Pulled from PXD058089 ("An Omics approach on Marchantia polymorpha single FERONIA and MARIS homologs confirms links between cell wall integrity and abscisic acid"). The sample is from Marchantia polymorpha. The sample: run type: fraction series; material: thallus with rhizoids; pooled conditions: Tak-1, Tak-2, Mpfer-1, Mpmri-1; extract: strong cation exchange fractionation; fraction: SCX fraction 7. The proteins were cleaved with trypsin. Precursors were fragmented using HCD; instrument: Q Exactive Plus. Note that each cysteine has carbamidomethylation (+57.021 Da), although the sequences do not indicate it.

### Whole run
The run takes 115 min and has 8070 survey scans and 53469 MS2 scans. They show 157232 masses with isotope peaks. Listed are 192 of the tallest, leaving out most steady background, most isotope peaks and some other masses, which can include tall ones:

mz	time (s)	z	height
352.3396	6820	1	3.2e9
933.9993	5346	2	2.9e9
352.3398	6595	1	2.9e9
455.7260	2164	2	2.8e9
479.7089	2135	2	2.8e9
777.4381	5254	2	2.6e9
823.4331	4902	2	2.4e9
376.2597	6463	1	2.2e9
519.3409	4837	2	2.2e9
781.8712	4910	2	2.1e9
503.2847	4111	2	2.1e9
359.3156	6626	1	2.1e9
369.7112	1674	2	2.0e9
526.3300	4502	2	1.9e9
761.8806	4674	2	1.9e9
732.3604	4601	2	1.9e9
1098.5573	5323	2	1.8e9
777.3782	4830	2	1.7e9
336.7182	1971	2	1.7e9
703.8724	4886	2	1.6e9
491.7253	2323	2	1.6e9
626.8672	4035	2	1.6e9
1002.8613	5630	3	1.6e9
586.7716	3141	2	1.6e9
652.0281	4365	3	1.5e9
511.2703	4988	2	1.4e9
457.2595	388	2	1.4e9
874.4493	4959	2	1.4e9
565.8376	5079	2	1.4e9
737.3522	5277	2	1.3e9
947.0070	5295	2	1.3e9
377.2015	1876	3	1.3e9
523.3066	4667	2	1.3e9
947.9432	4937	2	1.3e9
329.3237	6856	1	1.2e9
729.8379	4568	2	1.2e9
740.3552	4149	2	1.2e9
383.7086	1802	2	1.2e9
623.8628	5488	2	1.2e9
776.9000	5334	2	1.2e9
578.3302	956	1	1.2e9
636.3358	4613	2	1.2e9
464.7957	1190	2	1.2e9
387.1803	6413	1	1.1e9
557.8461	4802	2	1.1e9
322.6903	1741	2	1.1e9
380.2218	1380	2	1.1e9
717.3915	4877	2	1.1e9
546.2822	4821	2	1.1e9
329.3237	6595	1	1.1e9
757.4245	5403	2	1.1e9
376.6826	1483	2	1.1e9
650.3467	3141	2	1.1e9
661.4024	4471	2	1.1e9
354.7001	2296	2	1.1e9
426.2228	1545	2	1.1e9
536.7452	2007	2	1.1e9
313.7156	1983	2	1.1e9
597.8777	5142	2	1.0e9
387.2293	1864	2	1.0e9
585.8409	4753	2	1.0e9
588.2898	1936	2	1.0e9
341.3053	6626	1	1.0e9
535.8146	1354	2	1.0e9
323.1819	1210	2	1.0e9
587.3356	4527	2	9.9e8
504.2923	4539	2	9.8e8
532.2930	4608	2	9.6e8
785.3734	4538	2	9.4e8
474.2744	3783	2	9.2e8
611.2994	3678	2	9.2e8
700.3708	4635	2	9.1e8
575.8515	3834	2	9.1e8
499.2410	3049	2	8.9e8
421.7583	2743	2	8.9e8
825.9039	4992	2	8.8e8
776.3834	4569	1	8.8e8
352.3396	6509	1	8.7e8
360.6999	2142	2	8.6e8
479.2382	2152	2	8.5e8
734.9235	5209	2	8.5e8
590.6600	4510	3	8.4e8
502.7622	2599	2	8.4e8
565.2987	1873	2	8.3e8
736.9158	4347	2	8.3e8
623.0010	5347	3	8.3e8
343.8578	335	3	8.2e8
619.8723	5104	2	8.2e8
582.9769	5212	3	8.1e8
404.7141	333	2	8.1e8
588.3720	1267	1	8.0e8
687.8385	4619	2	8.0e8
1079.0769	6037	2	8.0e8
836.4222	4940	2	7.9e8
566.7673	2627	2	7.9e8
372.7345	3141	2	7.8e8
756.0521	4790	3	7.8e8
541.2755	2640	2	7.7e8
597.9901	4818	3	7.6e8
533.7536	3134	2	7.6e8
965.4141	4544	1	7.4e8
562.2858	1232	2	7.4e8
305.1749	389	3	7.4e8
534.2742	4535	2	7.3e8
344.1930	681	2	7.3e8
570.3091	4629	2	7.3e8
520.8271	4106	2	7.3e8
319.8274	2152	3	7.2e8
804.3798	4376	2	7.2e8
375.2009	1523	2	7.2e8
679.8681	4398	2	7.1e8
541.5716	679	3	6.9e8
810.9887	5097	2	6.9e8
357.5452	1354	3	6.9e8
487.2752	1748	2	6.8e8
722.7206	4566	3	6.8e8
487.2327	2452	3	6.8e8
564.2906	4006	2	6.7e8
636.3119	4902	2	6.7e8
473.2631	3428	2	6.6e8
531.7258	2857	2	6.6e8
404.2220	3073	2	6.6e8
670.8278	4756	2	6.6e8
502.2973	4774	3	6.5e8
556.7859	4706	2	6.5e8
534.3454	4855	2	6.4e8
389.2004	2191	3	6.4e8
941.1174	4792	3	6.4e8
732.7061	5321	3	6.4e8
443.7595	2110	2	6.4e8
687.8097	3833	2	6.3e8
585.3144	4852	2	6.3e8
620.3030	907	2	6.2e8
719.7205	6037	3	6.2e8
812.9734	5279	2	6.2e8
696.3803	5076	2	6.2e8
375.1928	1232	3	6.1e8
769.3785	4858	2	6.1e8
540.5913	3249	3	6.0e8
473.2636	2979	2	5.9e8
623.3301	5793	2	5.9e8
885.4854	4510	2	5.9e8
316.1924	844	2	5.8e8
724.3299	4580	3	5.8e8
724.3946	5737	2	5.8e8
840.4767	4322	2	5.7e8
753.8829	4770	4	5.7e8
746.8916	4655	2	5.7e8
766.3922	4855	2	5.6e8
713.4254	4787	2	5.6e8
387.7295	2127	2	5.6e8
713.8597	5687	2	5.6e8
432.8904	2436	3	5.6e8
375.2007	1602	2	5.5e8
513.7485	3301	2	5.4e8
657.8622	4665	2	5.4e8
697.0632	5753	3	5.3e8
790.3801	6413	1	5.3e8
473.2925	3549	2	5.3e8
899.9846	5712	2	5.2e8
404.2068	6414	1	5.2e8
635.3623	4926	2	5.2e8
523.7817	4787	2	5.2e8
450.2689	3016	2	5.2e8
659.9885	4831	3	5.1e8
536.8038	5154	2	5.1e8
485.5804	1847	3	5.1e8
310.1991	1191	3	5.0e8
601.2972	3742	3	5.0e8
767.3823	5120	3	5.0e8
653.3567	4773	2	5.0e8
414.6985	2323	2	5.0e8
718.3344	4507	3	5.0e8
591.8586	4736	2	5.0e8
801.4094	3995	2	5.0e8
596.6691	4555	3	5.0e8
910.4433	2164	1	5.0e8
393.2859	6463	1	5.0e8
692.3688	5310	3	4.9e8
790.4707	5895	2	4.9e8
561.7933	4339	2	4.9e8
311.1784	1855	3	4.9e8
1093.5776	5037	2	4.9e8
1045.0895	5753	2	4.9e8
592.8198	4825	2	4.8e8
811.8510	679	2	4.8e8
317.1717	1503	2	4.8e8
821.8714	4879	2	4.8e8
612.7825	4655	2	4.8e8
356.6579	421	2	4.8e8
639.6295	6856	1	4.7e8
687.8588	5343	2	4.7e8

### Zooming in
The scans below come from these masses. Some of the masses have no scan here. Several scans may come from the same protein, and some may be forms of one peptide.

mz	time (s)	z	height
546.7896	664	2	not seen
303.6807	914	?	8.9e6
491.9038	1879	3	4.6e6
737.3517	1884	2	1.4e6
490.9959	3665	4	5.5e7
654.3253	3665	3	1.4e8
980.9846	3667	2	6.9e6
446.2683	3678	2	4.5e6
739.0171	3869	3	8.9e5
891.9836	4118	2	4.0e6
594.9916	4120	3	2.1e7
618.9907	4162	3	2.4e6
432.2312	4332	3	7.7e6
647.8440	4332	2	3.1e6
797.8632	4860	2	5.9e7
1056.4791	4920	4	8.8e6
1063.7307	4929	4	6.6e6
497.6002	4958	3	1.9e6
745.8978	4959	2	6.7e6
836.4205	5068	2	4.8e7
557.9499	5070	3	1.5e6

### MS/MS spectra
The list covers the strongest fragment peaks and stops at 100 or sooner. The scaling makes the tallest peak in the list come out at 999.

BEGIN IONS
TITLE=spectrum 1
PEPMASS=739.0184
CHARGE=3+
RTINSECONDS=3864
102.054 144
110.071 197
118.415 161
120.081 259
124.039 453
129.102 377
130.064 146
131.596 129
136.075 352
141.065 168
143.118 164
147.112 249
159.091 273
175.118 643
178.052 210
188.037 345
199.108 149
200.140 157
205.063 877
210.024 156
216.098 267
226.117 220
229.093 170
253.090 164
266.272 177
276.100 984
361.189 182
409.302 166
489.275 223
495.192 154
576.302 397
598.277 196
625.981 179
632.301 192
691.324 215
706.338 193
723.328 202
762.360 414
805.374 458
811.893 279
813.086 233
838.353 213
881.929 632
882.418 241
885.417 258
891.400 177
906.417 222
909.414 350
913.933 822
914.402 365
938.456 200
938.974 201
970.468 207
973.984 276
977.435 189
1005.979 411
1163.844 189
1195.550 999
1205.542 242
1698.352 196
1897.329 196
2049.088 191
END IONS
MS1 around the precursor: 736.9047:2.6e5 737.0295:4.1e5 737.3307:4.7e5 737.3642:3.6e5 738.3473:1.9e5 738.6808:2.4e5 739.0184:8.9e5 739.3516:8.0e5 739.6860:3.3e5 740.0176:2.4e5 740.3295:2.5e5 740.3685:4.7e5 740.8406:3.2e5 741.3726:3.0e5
Fragment assignments:
175.118 y1
1195.550 y10
598.277 y10^2+
762.360 y13^2+
811.893 y14^2+
885.417 y15^2+
913.933 y16^2+
970.468 y17^2+
1005.979 y18^2+
205.063 b2
276.100 b3
977.435 b18^2+
881.929 y16-CH4SO^2+
973.984 y18-CH4SO^2+
141.065 b2-CH4SO
102.054 E immonium
120.081 F immonium
Possible identities:
  GM[Oxidation]ALGM[Oxidation]VSQLPEKDETSFSR, probability 90%
From: AAA+ ATPase domain-containing protein (AXG93_2752s1710, A0A176VWA3)

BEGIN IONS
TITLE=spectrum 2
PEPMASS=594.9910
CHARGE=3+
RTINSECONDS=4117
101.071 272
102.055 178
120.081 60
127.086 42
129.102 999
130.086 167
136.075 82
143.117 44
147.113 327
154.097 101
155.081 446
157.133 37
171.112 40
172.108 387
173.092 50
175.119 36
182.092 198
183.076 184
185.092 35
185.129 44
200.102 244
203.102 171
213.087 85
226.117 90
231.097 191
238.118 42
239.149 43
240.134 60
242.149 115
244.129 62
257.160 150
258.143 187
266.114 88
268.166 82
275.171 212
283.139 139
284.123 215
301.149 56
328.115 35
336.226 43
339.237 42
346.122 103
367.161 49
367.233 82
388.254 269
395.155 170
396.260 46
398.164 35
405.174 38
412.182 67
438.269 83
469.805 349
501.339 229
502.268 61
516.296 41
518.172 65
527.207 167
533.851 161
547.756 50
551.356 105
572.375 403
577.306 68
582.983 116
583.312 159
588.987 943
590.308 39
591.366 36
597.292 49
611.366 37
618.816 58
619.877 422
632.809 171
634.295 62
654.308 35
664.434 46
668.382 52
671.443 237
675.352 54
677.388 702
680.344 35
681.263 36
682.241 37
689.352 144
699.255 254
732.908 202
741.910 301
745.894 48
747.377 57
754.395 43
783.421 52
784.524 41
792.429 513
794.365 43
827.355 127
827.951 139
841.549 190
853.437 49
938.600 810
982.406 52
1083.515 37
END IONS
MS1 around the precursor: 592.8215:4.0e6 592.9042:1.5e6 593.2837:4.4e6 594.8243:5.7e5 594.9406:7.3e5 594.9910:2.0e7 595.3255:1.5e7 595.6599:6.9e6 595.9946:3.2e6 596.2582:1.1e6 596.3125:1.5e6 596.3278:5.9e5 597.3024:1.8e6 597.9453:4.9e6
Fragment assignments:
147.113 y1
275.171 y2
388.254 y3
501.339 y4
572.375 y5
671.443 y6
336.226 y6^2+
784.524 y7
841.549 y8
938.600 y9
469.805 y9^2+
533.851 y10^2+
591.366 y11^2+
619.877 y12^2+
677.388 y13^2+
741.910 y14^2+
792.429 y15^2+
827.951 y16^2+
200.102 b2
301.149 b3
129.102 y1-H2O
130.086 y1-NH3
257.160 y2-H2O
258.143 y2-NH3
611.366 y12-NH3^2+
668.382 y13-H2O^2+
732.908 y14-H2O^2+
783.421 y15-H2O^2+
182.092 b2-H2O
183.076 b2-NH3
283.139 b3-H2O
284.123 b3-NH3
412.182 b4-H2O
527.207 b5-H2O
699.255 b7-H2O
827.355 b8-H2O
982.406 b10-NH3
547.756 b11-H2O^2+
597.292 b12-H2O^2+
632.809 b13-H2O^2+
689.352 b14-H2O^2+
745.894 b15-H2O^2+
101.071 a1
172.108 a2
588.987 precursor-H2O^3+
127.086 int. PG-CO
143.117 int. GL-CO
155.081 int. PG
157.133 int. AI-CO
171.112 int. GL
173.092 int. AT
185.129 int. AI
203.102 int. TE-CO
213.087 int. TE-H2O
231.097 int. TE
242.149 int. LQ
244.129 int. DK
268.166 int. PGL
328.115 int. TED-H2O
346.122 int. TED
367.233 int. PGLV
396.260 int. KPGL
438.269 int. PGLVA
551.356 int. PGLVAI
102.055 E immonium
Possible identities:
  QATEDGDKPGLVAILQK, probability 99%
From: Uncharacterized protein (Mp_5g17940, A0AAF6BJI3)

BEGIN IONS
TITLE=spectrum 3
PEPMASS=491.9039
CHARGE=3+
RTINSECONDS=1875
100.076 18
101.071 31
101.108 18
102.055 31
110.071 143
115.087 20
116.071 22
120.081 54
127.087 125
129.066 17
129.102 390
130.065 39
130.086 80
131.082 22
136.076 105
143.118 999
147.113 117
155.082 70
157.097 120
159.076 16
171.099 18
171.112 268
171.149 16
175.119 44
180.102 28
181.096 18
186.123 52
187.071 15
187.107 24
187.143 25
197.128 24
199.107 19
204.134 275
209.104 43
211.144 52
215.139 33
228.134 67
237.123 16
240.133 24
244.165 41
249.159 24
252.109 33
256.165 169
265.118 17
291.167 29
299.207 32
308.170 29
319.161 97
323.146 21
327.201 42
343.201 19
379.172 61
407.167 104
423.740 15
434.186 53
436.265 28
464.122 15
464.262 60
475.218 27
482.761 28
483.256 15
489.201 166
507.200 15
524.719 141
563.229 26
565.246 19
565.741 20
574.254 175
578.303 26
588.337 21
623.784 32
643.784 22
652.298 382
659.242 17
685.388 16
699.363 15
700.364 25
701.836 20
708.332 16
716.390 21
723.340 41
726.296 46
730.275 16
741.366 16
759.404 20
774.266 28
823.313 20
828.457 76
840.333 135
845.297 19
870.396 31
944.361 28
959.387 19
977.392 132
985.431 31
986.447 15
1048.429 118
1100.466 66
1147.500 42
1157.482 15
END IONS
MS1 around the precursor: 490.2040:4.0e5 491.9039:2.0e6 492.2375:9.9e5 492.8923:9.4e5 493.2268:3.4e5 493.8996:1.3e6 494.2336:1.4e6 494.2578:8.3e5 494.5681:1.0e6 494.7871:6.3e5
Fragment assignments:
147.113 y1
204.134 y2
319.161 y3
434.186 y4
563.229 y5
726.296 y6
840.333 y7
977.392 y8
489.201 y8^2+
1048.429 y9
524.719 y9^2+
1147.500 y10
574.254 y10^2+
623.784 y11^2+
652.298 y12^2+
701.836 y13^2+
171.112 b2
228.134 b3
327.201 b4
129.102 y1-H2O
130.086 y1-NH3
186.123 y2-H2O
187.107 y2-NH3
823.313 y7-NH3
959.387 y8-H2O
565.246 y10-H2O^2+
565.741 y10-NH3^2+
643.784 y12-NH3^2+
143.118 a2
299.207 a4
157.097 int. VG
209.104 int. AH
252.109 int. HN
256.165 int. VGV
308.170 int. VAH
323.146 int. AHN
101.108 K immonium
102.055 E immonium
110.071 H immonium
136.076 Y immonium
Possible identities:
  AVGVVAHNYEDDGK, probability 99%
From: AAA+ ATPase domain-containing protein (AXG93_2752s1710, A0A176VWA3)

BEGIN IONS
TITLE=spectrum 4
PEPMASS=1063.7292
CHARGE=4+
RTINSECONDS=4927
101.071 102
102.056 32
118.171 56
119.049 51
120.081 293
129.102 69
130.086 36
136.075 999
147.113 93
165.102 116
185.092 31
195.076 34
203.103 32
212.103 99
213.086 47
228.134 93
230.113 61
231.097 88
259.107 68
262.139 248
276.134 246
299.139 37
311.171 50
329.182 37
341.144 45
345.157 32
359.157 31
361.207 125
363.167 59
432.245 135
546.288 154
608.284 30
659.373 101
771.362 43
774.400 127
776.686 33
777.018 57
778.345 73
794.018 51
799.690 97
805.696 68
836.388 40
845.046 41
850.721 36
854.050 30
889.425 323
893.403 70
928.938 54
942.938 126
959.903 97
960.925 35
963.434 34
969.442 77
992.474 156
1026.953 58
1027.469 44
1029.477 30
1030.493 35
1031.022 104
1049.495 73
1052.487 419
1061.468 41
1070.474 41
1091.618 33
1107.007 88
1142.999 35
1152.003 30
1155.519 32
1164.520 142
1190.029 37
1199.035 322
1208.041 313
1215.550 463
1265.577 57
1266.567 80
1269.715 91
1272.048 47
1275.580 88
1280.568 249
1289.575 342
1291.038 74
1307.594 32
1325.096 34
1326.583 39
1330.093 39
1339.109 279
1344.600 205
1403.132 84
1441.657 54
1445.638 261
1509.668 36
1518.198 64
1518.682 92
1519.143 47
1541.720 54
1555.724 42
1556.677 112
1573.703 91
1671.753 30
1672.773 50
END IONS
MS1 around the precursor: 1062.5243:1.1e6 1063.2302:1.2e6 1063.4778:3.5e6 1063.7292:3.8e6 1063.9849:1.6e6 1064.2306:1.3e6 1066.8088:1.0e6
Fragment assignments:
147.113 y1
262.139 y2
361.207 y3
432.245 y4
546.288 y5
659.373 y6
774.400 y7
889.425 y8
1052.487 y9
1215.550 y10
608.284 y10^2+
1344.600 y11
1445.638 y12
1573.703 y13
1672.773 y14
276.134 b2
363.167 b3
1441.657 b12
1671.753 b14
836.388 b14^2+
893.403 b16^2+
942.938 b17^2+
992.474 b18^2+
1049.495 b19^2+
1107.007 b20^2+
1164.520 b21^2+
776.686 b21^3+
1208.041 b22^2+
805.696 b22^3+
1289.575 b23^2+
1339.109 b24^2+
1403.132 b25^2+
969.442 b26^3+
129.102 y1-H2O
130.086 y1-NH3
1326.583 y11-H2O
1556.677 y13-NH3
778.345 y13-H2O^2+
259.107 b2-NH3
345.157 b3-H2O
1155.519 b21-H2O^2+
1199.035 b22-H2O^2+
1280.568 b23-H2O^2+
1330.093 b24-H2O^2+
1509.668 b27-NH3^2+
203.103 int. TE-CO
212.103 int. QT-H2O
213.086 int. TE-H2O
228.134 int. VQ
230.113 int. QT
231.097 int. TE
311.171 int. QSL-H2O
329.182 int. QSL
341.144 int. QTE-H2O
359.157 int. QTE
101.071 Q immonium
102.056 E immonium
120.081 F immonium
136.075 Y immonium
777.018 b21^3+ M+1
Possible identities:
  FQSLEAEDDRLHTEGGVVNDDSYVQTEYYDDLNAVDK at M+2, probability 99%
From: a variant or close relative of Uncharacterized protein (Mp_1g11190, A0AAF6ANX7)

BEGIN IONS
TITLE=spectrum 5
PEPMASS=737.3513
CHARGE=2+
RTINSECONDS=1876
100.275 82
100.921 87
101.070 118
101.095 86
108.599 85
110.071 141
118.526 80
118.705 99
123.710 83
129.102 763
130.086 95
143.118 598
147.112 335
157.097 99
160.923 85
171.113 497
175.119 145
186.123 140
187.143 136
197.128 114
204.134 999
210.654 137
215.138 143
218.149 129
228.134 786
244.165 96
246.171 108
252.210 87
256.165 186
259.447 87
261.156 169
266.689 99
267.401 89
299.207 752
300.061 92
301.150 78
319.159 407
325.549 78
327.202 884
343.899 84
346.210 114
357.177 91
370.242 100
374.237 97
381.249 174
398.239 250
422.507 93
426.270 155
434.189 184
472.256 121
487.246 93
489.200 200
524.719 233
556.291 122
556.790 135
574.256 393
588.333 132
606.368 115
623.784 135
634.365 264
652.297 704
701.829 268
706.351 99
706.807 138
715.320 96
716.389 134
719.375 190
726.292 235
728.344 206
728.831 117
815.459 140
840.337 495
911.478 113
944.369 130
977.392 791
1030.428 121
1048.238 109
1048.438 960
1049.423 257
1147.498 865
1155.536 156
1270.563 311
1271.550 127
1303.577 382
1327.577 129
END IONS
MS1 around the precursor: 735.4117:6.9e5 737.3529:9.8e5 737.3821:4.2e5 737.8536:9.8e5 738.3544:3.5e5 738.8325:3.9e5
The same neutral mass as scan 3, at another charge and at about the same time. Shared peaks include scan 3's y8^2+, y9, y9^2+, y10, y10^2+, y11^2+, y12^2+ and y13^2+.
Fragment assignments:
147.112 y1
204.134 y2
319.159 y3
434.189 y4
726.292 y6
840.337 y7
977.392 y8
489.200 y8^2+
1048.438 y9
524.719 y9^2+
1147.498 y10
574.256 y10^2+
623.784 y11^2+
1303.577 y12
652.297 y12^2+
701.829 y13^2+
171.113 b2
228.134 b3
327.202 b4
426.270 b5
634.365 b7
911.478 b9
1155.536 b11
1270.563 b12
1327.577 b13
129.102 y1-H2O
130.086 y1-NH3
186.123 y2-H2O
301.150 y3-H2O
1030.428 y9-H2O
143.118 a2
299.207 a4
606.368 a7
728.344 precursor-H2O^2+
728.831 precursor-NH3^2+
157.097 int. VG
256.165 int. VGV
110.071 H immonium
Possible identities:
  AVGVVAHNYEDDGK, probability 99%
From: AAA+ ATPase domain-containing protein (AXG93_2752s1710, A0A176VWA3)

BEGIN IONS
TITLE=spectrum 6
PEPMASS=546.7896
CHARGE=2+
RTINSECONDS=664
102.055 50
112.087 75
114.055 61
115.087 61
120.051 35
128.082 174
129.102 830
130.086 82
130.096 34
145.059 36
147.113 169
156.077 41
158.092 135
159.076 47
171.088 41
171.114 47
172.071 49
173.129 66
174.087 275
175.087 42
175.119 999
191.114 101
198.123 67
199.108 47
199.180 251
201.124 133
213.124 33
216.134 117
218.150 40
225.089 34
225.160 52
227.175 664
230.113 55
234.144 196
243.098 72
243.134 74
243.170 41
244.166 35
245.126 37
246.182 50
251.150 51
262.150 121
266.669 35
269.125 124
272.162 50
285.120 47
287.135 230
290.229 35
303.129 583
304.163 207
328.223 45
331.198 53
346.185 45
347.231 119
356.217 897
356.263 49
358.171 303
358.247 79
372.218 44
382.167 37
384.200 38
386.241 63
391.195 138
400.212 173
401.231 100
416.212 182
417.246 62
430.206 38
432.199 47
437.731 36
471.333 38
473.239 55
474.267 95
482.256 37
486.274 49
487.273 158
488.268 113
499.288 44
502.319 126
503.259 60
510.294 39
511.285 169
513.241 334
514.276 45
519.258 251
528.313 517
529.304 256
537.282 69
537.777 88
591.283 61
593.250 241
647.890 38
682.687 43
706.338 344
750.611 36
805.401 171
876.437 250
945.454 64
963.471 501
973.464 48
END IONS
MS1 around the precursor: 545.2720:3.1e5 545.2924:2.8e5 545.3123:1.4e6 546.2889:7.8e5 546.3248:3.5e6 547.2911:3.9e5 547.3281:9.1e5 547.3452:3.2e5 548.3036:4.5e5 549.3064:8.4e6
Fragment assignments:
175.119 y1
262.150 y2
391.195 y3
593.250 y5
706.338 y6
805.401 y7
876.437 y8
963.471 y9
216.134 b2
386.241 b4
158.092 y1-NH3
245.126 y2-NH3
430.206 y8-NH3^2+
945.454 y9-H2O
473.239 y9-H2O^2+
198.123 b2-H2O
199.108 b2-NH3
358.247 a4
537.282 precursor-H2O^2+
537.777 precursor-NH3^2+
102.055 E immonium
112.087 R-NH3 immonium
Possible identities:
  KSAVISDESR at M+1, probability 99%
From: AAA+ ATPase domain-containing protein (AXG93_2752s1710, A0A176VWA3)

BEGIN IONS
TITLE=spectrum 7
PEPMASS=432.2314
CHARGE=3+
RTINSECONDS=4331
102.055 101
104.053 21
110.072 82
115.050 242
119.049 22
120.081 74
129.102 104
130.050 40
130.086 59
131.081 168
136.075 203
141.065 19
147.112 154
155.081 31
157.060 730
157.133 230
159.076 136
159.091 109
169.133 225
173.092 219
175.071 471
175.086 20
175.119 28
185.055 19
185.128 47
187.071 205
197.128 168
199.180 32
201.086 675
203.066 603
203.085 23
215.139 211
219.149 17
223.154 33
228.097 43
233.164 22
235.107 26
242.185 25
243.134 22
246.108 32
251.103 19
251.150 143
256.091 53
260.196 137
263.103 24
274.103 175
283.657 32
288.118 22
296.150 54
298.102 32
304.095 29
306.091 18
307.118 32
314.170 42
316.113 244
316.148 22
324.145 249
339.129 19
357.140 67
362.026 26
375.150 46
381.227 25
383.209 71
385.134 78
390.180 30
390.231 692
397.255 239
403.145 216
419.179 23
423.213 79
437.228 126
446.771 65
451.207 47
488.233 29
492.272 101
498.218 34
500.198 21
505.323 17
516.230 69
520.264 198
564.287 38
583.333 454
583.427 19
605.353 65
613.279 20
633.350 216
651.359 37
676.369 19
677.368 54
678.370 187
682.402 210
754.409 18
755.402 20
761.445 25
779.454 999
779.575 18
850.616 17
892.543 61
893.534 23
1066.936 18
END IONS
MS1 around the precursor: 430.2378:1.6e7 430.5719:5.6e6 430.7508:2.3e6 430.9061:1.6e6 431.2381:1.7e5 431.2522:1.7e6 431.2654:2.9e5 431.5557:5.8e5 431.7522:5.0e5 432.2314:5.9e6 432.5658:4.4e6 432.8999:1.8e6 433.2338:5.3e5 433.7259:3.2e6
Fragment assignments:
147.112 y1
260.196 y2
397.255 y3
583.333 y4
682.402 y5
779.454 y6
390.231 y6^2+
892.543 y7
446.771 y7^2+
203.066 b2
274.103 b3
403.145 b4
516.230 b5
613.279 b6
129.102 y1-H2O
130.086 y1-NH3
242.185 y2-H2O
283.657 y4-NH3^2+
185.055 b2-H2O
256.091 b3-H2O
385.134 b4-H2O
498.218 b5-H2O
175.071 a2
246.108 a3
375.150 a4
488.233 a5
159.076 int. DA-CO
169.133 int. PV-CO
173.092 int. AE-CO
187.071 int. DA
197.128 int. PV
201.086 int. AE
215.139 int. EI-CO
223.154 int. HL-CO
243.134 int. EI
251.150 int. HL
296.150 int. WH-CO
298.102 int. DAE-H2O
314.170 int. AEI
316.113 int. DAE
324.145 int. WH
383.209 int. PVW
423.213 int. VWH
437.228 int. WHL
520.264 int. PVWH
633.350 int. PVWHL
102.055 E immonium
110.072 H immonium
159.091 W immonium
Possible identities:
  SDAEIPVWHLK, probability 99%
From: Uncharacterized protein (Mp_1g11190, A0AAF6ANX7)

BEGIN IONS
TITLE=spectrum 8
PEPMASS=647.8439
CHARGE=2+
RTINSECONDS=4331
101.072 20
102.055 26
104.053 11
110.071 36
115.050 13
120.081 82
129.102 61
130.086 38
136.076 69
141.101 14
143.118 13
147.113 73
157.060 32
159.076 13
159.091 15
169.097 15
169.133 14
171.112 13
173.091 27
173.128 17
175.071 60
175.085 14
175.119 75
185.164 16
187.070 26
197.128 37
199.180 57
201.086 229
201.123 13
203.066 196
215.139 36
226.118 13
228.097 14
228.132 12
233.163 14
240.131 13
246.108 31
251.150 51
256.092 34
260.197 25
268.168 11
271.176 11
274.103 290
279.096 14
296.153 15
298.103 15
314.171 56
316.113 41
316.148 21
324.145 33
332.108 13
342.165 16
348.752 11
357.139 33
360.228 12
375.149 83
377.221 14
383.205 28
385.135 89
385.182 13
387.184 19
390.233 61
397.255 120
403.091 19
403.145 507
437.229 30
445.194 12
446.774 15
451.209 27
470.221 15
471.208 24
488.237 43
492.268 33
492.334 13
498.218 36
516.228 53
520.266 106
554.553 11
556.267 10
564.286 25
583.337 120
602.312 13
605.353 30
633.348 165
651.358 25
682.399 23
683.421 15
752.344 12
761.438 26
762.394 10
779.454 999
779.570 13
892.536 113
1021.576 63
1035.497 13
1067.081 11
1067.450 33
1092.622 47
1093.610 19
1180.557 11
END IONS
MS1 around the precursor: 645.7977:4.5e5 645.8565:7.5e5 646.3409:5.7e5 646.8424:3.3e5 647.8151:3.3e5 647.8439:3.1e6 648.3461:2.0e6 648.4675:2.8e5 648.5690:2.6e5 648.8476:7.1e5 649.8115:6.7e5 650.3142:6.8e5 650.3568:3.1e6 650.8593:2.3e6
Same neutral mass as scan 7, in a different charge state and at about the same time. The peaks in common include that scan's y2, y3, y4, y5, y6, y6^2+, y7 and y7^2+.
Fragment assignments:
147.113 y1
260.197 y2
397.255 y3
583.337 y4
682.399 y5
779.454 y6
390.233 y6^2+
892.536 y7
446.774 y7^2+
1021.576 y8
1092.622 y9
203.066 b2
274.103 b3
403.145 b4
516.228 b5
1035.497 b9
129.102 y1-H2O
130.086 y1-NH3
256.092 b3-H2O
385.135 b4-H2O
498.218 b5-H2O
175.071 a2
246.108 a3
375.149 a4
488.237 a5
159.076 int. DA-CO
169.133 int. PV-CO
173.091 int. AE-CO
187.070 int. DA
197.128 int. PV
201.086 int. AE
251.150 int. HL
296.153 int. WH-CO
298.103 int. DAE-H2O
314.171 int. AEI
316.113 int. DAE
324.145 int. WH
383.205 int. PVW
437.229 int. WHL
520.266 int. PVWH
633.348 int. PVWHL
102.055 E immonium
110.071 H immonium
159.091 W immonium
Possible identities:
  SDAEIPVWHLK, probability 99%
From: Uncharacterized protein (Mp_1g11190, A0AAF6ANX7)

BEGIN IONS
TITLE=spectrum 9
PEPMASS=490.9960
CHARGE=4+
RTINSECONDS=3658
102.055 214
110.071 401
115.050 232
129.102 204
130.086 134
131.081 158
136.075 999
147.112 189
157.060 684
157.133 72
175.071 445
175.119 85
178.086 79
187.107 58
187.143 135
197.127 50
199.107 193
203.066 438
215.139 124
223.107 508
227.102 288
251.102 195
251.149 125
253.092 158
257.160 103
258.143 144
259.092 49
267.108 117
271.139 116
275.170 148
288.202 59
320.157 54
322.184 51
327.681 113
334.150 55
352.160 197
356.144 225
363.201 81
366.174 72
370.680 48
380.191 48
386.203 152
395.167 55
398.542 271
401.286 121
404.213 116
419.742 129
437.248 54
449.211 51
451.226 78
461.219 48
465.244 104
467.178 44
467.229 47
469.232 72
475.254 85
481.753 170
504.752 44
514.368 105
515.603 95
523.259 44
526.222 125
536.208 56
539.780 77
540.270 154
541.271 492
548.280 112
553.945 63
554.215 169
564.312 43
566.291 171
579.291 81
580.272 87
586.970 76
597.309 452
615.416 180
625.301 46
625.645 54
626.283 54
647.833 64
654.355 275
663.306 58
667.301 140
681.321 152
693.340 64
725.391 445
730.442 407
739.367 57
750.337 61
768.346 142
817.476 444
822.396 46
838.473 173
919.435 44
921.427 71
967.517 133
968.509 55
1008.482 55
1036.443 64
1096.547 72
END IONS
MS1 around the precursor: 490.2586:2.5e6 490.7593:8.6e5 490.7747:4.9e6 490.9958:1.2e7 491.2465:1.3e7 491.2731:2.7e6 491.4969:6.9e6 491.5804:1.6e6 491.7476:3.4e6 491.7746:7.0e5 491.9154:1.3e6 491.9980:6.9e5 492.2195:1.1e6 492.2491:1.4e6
Fragment assignments:
147.112 y1
275.170 y2
404.213 y3
541.271 y4
271.139 y4^2+
654.355 y5
327.681 y5^2+
725.391 y6
363.201 y6^2+
838.473 y7
419.742 y7^2+
967.517 y8
597.309 y10^2+
398.542 y10^3+
647.833 y11^2+
515.603 y13^3+
553.945 y14^3+
586.970 y15^3+
203.066 b2
554.215 b5
667.301 b6
768.346 b7
129.102 y1-H2O
130.086 y1-NH3
257.160 y2-H2O
258.143 y2-NH3
386.203 y3-H2O
523.259 y4-H2O
475.254 y8-H2O^2+
539.780 y9-H2O^2+
540.270 y9-NH3^2+
536.208 b5-H2O
750.337 b7-H2O
175.071 a2
526.222 a5
187.143 int. LT-CO
197.127 int. LT-H2O
199.107 int. TP
215.139 int. LT
227.102 int. PE
251.149 int. HL
253.092 int. DH
259.092 int. EE
267.108 int. HE
322.184 int. AIH
352.160 int. VDH
356.144 int. PEE
366.174 int. DHL
380.191 int. IHE
395.167 int. HEQ
451.226 int. AIHE
465.244 int. VDHL
102.055 E immonium
110.071 H immonium
Possible identities:
  SDVDHLTPEELAIHEQK, probability 99%
From: Uncharacterized protein (Mp_1g11190, A0AAF6ANX7)
Probably co-isolated: YSDTLILR, 2+, precursor 490.77. Ions: y1 175.119, b2 251.102, y2 288.202, y3 401.286, b4 467.178, y4 514.368, y5 615.416, b6 693.340, y6 730.442, y7 817.476

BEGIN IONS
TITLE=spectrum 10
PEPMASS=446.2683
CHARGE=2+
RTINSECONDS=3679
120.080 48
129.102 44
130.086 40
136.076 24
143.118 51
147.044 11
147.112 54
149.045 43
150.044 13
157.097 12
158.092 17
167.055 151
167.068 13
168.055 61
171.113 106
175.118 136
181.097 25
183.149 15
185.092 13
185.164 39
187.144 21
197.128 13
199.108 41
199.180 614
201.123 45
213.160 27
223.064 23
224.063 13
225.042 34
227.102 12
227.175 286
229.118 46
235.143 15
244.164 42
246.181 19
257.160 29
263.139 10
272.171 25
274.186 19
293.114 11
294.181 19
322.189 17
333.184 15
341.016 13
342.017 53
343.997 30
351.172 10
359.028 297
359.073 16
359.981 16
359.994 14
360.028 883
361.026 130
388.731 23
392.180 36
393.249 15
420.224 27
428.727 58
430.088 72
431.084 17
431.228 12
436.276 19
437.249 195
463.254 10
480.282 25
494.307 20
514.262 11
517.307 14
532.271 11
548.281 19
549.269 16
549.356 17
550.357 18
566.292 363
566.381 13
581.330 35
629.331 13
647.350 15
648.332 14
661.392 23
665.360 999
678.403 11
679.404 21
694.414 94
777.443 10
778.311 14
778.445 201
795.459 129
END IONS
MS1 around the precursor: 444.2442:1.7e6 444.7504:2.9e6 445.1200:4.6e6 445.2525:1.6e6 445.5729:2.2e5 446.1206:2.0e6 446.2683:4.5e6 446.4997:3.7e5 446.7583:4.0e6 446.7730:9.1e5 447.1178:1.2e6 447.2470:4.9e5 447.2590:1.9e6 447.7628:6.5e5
Fragment assignments:
175.118 y1
274.186 y2
437.249 y3
566.292 y4
665.360 y5
333.184 y5^2+
778.445 y6
227.175 b2
158.092 y1-NH3
257.160 y2-NH3
420.224 y3-NH3
548.281 y4-H2O
549.269 y4-NH3
647.350 y5-H2O
648.332 y5-NH3
199.180 a2
185.164 int. LV-CO
201.123 int. VE-CO
213.160 int. LV
229.118 int. VE
235.143 int. YV-CO
263.139 int. YV
293.114 int. EY
392.180 int. VEY
136.076 Y immonium
Possible identities:
  LLVEYVR, probability 95%
From: Uncharacterized protein (Mp_5g17940, A0AAF6BJI3)

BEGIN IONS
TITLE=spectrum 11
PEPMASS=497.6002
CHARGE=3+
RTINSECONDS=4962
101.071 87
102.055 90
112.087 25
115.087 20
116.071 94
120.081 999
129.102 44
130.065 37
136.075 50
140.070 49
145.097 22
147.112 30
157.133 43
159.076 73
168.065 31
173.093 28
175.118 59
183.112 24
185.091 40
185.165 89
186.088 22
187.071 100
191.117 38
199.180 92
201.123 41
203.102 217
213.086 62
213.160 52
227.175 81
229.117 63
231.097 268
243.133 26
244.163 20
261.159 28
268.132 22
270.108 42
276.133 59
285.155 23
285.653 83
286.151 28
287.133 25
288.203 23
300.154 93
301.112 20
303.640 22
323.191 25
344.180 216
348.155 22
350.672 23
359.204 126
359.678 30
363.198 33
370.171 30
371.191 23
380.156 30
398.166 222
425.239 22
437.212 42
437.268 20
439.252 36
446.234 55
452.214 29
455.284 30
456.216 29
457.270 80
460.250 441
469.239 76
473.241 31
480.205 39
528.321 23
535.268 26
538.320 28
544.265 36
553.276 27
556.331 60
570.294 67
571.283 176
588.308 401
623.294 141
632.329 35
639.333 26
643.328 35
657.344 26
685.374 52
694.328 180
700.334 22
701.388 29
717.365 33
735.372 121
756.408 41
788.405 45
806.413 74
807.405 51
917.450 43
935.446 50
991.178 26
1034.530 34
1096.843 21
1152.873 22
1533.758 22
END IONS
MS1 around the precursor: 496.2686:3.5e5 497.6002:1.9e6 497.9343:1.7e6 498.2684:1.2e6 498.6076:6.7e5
Fragment assignments:
116.071 y1
359.204 y3
460.250 y4
588.308 y5
735.372 y6
806.413 y7
935.446 y8
1034.530 y9
231.097 b2
344.180 b3
457.270 b4
556.331 b5
685.374 b6
756.408 b7
570.294 y5-H2O
571.283 y5-NH3
285.653 y5-H2O^2+
717.365 y6-H2O
359.678 y6-NH3^2+
788.405 y7-H2O
917.450 y8-H2O
213.086 b2-H2O
439.252 b4-H2O
538.320 b5-H2O
203.102 a2
185.165 int. LV-CO
199.180 int. LL-CO
201.123 int. VE-CO
213.160 int. LV
227.175 int. LL
229.117 int. VE
243.133 int. EL
276.133 int. FQ
348.155 int. EAF
455.284 int. ELLV
101.071 Q immonium
102.055 E immonium
112.087 R-NH3 immonium
120.081 F immonium
Possible identities:
  TELLVEAFQTSRP, probability 99%
From: Uncharacterized protein (Mp_5g17940, A0AAF6BJI3)
Probably co-isolated: DALAWFDR, 2+, precursor 497.24. Ions: y1 175.118, b2 187.071, b3 300.154, b4 371.191, y3 437.212, y4 623.294, y5 694.328

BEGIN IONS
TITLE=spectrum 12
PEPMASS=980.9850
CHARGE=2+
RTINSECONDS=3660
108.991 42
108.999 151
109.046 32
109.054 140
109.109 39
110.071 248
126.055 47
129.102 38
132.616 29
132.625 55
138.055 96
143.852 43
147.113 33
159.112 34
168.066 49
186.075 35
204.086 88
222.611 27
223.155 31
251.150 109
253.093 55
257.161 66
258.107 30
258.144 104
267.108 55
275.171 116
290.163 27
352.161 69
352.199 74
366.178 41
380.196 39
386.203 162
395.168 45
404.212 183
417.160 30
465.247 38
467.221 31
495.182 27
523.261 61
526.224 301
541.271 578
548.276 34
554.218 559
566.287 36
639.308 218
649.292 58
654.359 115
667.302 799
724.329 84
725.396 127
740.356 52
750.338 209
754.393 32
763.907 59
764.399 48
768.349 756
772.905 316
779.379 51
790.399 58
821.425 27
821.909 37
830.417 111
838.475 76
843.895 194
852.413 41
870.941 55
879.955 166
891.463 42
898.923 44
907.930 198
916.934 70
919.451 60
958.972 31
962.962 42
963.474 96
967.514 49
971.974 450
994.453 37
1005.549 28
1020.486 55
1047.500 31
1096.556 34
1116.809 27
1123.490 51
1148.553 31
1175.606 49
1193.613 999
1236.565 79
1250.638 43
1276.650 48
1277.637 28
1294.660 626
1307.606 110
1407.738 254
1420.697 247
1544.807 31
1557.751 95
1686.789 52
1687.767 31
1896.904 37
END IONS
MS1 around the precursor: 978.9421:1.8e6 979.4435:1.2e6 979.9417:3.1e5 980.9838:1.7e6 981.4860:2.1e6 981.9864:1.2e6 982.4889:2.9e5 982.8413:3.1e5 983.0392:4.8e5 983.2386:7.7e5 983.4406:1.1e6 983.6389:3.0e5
The same neutral mass as scan 9, in a different charge state and at about the same time. The peaks in common include scan 9's y1, y2, y3, y4, y5, y6, y7 and y8.
Fragment assignments:
147.113 y1
275.171 y2
404.212 y3
541.271 y4
654.359 y5
725.396 y6
838.475 y7
967.514 y8
1096.556 y9
1193.613 y10
1294.660 y11
1407.738 y12
1544.807 y13
772.905 y13^2+
830.417 y14^2+
879.955 y15^2+
417.160 b4
554.218 b5
667.302 b6
768.349 b7
994.453 b9
1123.490 b10
1236.565 b11
1307.606 b12
1420.697 b13
1557.751 b14
779.379 b14^2+
1686.789 b15
843.895 b15^2+
907.930 b16^2+
129.102 y1-H2O
257.161 y2-H2O
258.144 y2-NH3
386.203 y3-H2O
523.261 y4-H2O
1175.606 y10-H2O
1276.650 y11-H2O
1277.637 y11-NH3
763.907 y13-H2O^2+
764.399 y13-NH3^2+
821.909 y14-NH3^2+
870.941 y15-H2O^2+
649.292 b6-H2O
750.338 b7-H2O
898.923 b16-H2O^2+
526.224 a5
639.308 a6
740.356 a7
971.974 precursor-H2O^2+
223.155 int. HL-CO
251.150 int. HL
253.093 int. DH
258.107 int. EQ
267.108 int. HE
352.161 int. VDH
352.199 int. HLT
366.178 int. DHL
395.168 int. HEQ
465.247 int. VDHL
467.221 int. DHLT
110.071 H immonium
Possible identities:
  SDVDHLTPEELAIHEQK, probability 99%
From: Uncharacterized protein (Mp_1g11190, A0AAF6ANX7)

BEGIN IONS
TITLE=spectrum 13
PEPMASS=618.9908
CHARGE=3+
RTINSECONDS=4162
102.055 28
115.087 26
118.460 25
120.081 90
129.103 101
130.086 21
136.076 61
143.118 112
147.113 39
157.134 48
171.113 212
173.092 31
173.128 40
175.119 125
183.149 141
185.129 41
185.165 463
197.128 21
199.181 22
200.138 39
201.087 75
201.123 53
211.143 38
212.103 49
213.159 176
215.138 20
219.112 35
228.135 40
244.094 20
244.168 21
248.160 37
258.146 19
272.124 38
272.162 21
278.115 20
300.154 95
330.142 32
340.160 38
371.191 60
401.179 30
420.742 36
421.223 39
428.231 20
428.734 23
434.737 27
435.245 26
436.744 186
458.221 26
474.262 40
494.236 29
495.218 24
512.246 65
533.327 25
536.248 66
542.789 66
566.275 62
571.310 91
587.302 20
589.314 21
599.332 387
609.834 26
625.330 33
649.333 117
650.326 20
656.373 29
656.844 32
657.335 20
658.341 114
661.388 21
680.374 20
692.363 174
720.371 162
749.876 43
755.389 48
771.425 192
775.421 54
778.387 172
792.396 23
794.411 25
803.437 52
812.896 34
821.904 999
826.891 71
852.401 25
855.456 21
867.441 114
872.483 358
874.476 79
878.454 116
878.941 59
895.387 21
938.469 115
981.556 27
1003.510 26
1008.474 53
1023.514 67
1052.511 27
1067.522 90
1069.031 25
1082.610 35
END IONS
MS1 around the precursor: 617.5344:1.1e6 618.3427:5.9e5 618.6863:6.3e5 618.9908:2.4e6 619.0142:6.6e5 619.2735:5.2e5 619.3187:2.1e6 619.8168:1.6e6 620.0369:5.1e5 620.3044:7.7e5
Fragment assignments:
175.119 y1
474.262 y4
542.789 y9^2+
599.332 y10^2+
656.844 y11^2+
692.363 y12^2+
749.876 y13^2+
778.387 y14^2+
821.904 y15^2+
878.454 y16^2+
213.159 b2
812.896 y15-H2O^2+
185.165 a2
244.094 int. GDA
258.146 int. LSG
102.055 E immonium
Possible identities:
  VLSGDADLPVREELGER, probability 99%
From: Sas10 C-terminal domain-containing protein (Mp_4g18120, A0AAF6BB54)
Probably co-isolated: VAEAFALDM[Oxidation]VR, 2+, precursor 619.32. Ions: b2 171.113, b3 300.154, b4 371.191, y3 421.223, y4 536.248, y5 649.333, y6 720.371, y7 867.441, y8 938.469, y9 1067.522

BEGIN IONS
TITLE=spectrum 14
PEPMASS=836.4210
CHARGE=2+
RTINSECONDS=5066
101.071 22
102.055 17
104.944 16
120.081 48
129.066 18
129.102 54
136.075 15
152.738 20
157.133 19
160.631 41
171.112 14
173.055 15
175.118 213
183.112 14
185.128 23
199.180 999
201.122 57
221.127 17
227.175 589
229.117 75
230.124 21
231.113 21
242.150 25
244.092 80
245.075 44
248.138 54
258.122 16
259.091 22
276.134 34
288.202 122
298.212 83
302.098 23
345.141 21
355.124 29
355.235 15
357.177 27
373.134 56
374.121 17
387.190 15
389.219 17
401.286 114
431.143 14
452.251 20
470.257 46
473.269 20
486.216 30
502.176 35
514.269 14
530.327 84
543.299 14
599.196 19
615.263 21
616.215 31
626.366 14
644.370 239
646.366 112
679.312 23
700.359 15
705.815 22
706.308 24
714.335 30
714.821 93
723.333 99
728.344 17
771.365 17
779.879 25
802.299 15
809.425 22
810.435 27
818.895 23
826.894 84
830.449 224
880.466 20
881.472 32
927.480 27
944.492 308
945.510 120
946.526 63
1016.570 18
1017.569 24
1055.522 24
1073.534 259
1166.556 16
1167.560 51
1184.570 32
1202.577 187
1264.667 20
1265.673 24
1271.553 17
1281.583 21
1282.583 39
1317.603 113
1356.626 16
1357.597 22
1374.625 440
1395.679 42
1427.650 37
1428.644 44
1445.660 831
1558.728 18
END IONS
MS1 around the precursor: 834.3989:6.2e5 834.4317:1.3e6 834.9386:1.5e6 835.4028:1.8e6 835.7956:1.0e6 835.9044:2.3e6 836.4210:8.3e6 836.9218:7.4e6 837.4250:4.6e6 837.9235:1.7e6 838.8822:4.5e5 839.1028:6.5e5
Fragment assignments:
175.118 y1
288.202 y2
401.286 y3
530.327 y4
644.370 y5
830.449 y6
944.492 y7
1073.534 y8
1202.577 y9
1317.603 y10
1374.625 y11
1445.660 y12
723.333 y12^2+
779.879 y13^2+
227.175 b2
298.212 b3
355.235 b4
470.257 b5
728.344 b7
1271.553 b11
626.366 y5-H2O
1055.522 y8-H2O
1184.570 y9-H2O
1357.597 y11-NH3
1427.650 y12-H2O
1428.644 y12-NH3
714.335 y12-H2O^2+
714.821 y12-NH3^2+
771.365 y13-NH3^2+
452.251 b5-H2O
199.180 a2
101.071 int. AG-CO
129.066 int. AG
157.133 int. IA-CO
173.055 int. GD
185.128 int. IA
242.150 int. IAG
244.092 int. EN
245.075 int. DE
259.091 int. EE
302.098 int. GDE
355.124 int. EEN-H2O
357.177 int. NEL
373.134 int. EEN
374.121 int. DEE
431.143 int. GDEE
102.055 E immonium
Possible identities:
  LIAGDEENWNELLR, probability 99%
From: Uncharacterized protein (Mp_5g17940, A0AAF6BJI3)

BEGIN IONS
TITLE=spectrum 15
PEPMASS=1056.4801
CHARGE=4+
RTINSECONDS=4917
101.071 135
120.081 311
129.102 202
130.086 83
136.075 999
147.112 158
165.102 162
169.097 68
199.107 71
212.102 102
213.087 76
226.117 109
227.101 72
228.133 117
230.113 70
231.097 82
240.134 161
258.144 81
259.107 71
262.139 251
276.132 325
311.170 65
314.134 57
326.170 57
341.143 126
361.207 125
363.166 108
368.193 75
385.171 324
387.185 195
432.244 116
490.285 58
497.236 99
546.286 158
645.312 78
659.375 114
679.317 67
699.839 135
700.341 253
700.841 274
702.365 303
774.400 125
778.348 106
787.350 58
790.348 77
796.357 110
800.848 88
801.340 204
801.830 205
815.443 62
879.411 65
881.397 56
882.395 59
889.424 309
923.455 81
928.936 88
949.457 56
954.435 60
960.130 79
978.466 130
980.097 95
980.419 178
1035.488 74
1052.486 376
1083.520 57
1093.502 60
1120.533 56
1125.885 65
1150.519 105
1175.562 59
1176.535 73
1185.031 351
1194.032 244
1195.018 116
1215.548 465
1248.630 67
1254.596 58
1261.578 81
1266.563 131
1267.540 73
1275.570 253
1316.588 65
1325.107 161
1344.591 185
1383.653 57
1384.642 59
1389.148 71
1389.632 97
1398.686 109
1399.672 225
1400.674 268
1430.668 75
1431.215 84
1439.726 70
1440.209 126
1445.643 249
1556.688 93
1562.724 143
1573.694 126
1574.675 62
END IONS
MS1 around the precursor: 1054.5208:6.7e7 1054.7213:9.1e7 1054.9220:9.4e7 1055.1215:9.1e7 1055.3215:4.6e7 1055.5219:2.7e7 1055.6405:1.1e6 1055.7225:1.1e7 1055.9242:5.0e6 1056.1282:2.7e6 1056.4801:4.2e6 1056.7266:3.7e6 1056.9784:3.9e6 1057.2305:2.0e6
Fragment assignments:
147.112 y1
262.139 y2
361.207 y3
432.244 y4
546.286 y5
659.375 y6
774.400 y7
889.424 y8
1052.486 y9
1215.548 y10
1344.591 y11
1445.643 y12
1573.694 y13
787.350 y13^2+
276.132 b2
363.166 b3
879.411 b16^2+
928.936 b17^2+
978.466 b18^2+
1035.488 b19^2+
1150.519 b21^2+
1194.032 b22^2+
796.357 b22^3+
1275.570 b23^2+
1325.107 b24^2+
129.102 y1-H2O
130.086 y1-NH3
1556.688 y13-NH3
778.348 y13-H2O^2+
259.107 b2-NH3
1185.031 b22-H2O^2+
1266.563 b23-H2O^2+
1316.588 b24-NH3^2+
212.102 int. QT-H2O
213.087 int. TE-H2O
228.133 int. VQ
230.113 int. QT
231.097 int. TE
101.071 Q immonium
120.081 F immonium
136.075 Y immonium
Possible identities:
  FQSLEAEDDKLHTEGGVVNDDSYVQTEYYDDLNAVDK at M+1, probability 99%
From: Uncharacterized protein (Mp_1g11190, A0AAF6ANX7)

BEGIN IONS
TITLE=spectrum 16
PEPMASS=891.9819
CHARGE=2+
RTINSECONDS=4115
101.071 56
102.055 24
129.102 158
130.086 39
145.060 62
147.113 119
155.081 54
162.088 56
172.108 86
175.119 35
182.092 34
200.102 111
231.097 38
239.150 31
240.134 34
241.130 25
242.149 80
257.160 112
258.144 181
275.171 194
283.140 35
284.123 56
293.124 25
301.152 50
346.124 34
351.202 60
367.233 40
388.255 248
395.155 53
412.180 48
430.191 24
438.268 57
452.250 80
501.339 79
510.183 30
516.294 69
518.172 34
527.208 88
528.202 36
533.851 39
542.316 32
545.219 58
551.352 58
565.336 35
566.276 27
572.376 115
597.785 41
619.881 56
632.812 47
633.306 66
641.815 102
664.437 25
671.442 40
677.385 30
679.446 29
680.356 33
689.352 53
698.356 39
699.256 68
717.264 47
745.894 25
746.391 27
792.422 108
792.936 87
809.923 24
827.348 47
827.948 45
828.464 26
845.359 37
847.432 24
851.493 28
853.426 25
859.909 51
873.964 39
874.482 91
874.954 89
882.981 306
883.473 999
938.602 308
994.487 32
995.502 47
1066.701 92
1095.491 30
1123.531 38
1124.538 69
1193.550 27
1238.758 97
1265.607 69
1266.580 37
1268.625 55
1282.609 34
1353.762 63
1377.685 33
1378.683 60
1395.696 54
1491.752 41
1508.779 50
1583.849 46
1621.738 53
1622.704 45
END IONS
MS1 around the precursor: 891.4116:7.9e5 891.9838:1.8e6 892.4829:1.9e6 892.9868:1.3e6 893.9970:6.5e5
Same neutral mass as scan 2, at another charge and at about the same time. Shared peaks include scan 2's y5, y6, y9, y10^2+, y12^2+, y13^2+, y15^2+ and y16^2+.
Fragment assignments:
147.113 y1
275.171 y2
388.255 y3
501.339 y4
572.376 y5
671.442 y6
938.602 y9
1066.701 y10
533.851 y10^2+
1238.758 y12
619.881 y12^2+
1353.762 y13
677.385 y13^2+
1583.849 y15
792.422 y15^2+
827.948 y16^2+
200.102 b2
301.152 b3
430.191 b4
545.219 b5
717.264 b7
845.359 b8
1282.609 b13
641.815 b13^2+
1395.696 b14
698.356 b14^2+
1508.779 b15
129.102 y1-H2O
130.086 y1-NH3
257.160 y2-H2O
258.144 y2-NH3
182.092 b2-H2O
283.140 b3-H2O
284.123 b3-NH3
412.180 b4-H2O
527.208 b5-H2O
699.256 b7-H2O
827.348 b8-H2O
1095.491 b11-NH3
597.785 b12-NH3^2+
1265.607 b13-NH3
632.812 b13-H2O^2+
633.306 b13-NH3^2+
1377.685 b14-H2O
1378.683 b14-NH3
689.352 b14-H2O^2+
1491.752 b15-NH3
745.894 b15-H2O^2+
746.391 b15-NH3^2+
809.923 b16-H2O^2+
101.071 a1
172.108 a2
882.981 precursor-H2O^2+
883.473 precursor-NH3^2+
155.081 int. PG
231.097 int. TE
242.149 int. LQ
346.124 int. TED
367.233 int. PGLV
438.268 int. PGLVA
551.352 int. PGLVAI
102.055 E immonium
Possible identities:
  QATEDGDKPGLVAILQK, probability 99%
From: Uncharacterized protein (Mp_5g17940, A0AAF6BJI3)

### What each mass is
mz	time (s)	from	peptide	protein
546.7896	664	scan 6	KSAVISDESR at M+1	AAA+ ATPase domain-containing protein (A0A176VWA3)
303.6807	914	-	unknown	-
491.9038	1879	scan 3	AVGVVAHNYEDDGK	AAA+ ATPase domain-containing protein (A0A176VWA3)
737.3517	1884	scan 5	AVGVVAHNYEDDGK	AAA+ ATPase domain-containing protein (A0A176VWA3)
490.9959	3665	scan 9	SDVDHLTPEELAIHEQK	Uncharacterized protein (A0AAF6ANX7)
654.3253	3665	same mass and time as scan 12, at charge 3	SDVDHLTPEELAIHEQK	Uncharacterized protein (A0AAF6ANX7)
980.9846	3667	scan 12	SDVDHLTPEELAIHEQK	Uncharacterized protein (A0AAF6ANX7)
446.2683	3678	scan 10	LLVEYVR	Uncharacterized protein (A0AAF6BJI3)
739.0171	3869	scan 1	GM[Oxidation]ALGM[Oxidation]VSQLPEKDETSFSR	AAA+ ATPase domain-containing protein (A0A176VWA3)
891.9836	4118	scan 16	QATEDGDKPGLVAILQK	Uncharacterized protein (A0AAF6BJI3)
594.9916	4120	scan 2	QATEDGDKPGLVAILQK	Uncharacterized protein (A0AAF6BJI3)
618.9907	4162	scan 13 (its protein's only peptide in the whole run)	VLSGDADLPVREELGER	Sas10 C-terminal domain-containing protein (A0AAF6BB54) (rests on one peptide)
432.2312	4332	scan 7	SDAEIPVWHLK	Uncharacterized protein (A0AAF6ANX7)
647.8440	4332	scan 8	SDAEIPVWHLK	Uncharacterized protein (A0AAF6ANX7)
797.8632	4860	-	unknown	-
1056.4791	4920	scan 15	FQSLEAEDDKLHTEGGVVNDDSYVQTEYYDDLNAVDK at M+1	Uncharacterized protein (A0AAF6ANX7)
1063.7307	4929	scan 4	FQSLEAEDDRLHTEGGVVNDDSYVQTEYYDDLNAVDK at M+2	a variant or close relative of Uncharacterized protein (A0AAF6ANX7)
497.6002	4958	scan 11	TELLVEAFQTSRP	Uncharacterized protein (A0AAF6BJI3)
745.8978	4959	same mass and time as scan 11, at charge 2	TELLVEAFQTSRP	Uncharacterized protein (A0AAF6BJI3)
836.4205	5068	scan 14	LIAGDEENWNELLR	Uncharacterized protein (A0AAF6BJI3)
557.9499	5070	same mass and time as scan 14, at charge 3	LIAGDEENWNELLR	Uncharacterized protein (A0AAF6BJI3)

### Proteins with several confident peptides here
- Scans 1, 3, 5 and 6: 3 peptides of AAA+ ATPase domain-containing protein (AXG93_2752s1710, A0A176VWA3). These scans cover residues 489-498, 530-549 and 602-615 of its 725 residues.
- Scans 2, 10, 11, 14 and 16: 4 peptides of Uncharacterized protein (Mp_5g17940, A0AAF6BJI3). These scans cover residues 280-296, 328-341, 380-386 and 392-404 of its 404 residues.
- Scans 4, 7, 8, 9, 12 and 15: 4 peptides of Uncharacterized protein (Mp_1g11190, A0AAF6ANX7) or of its close relatives.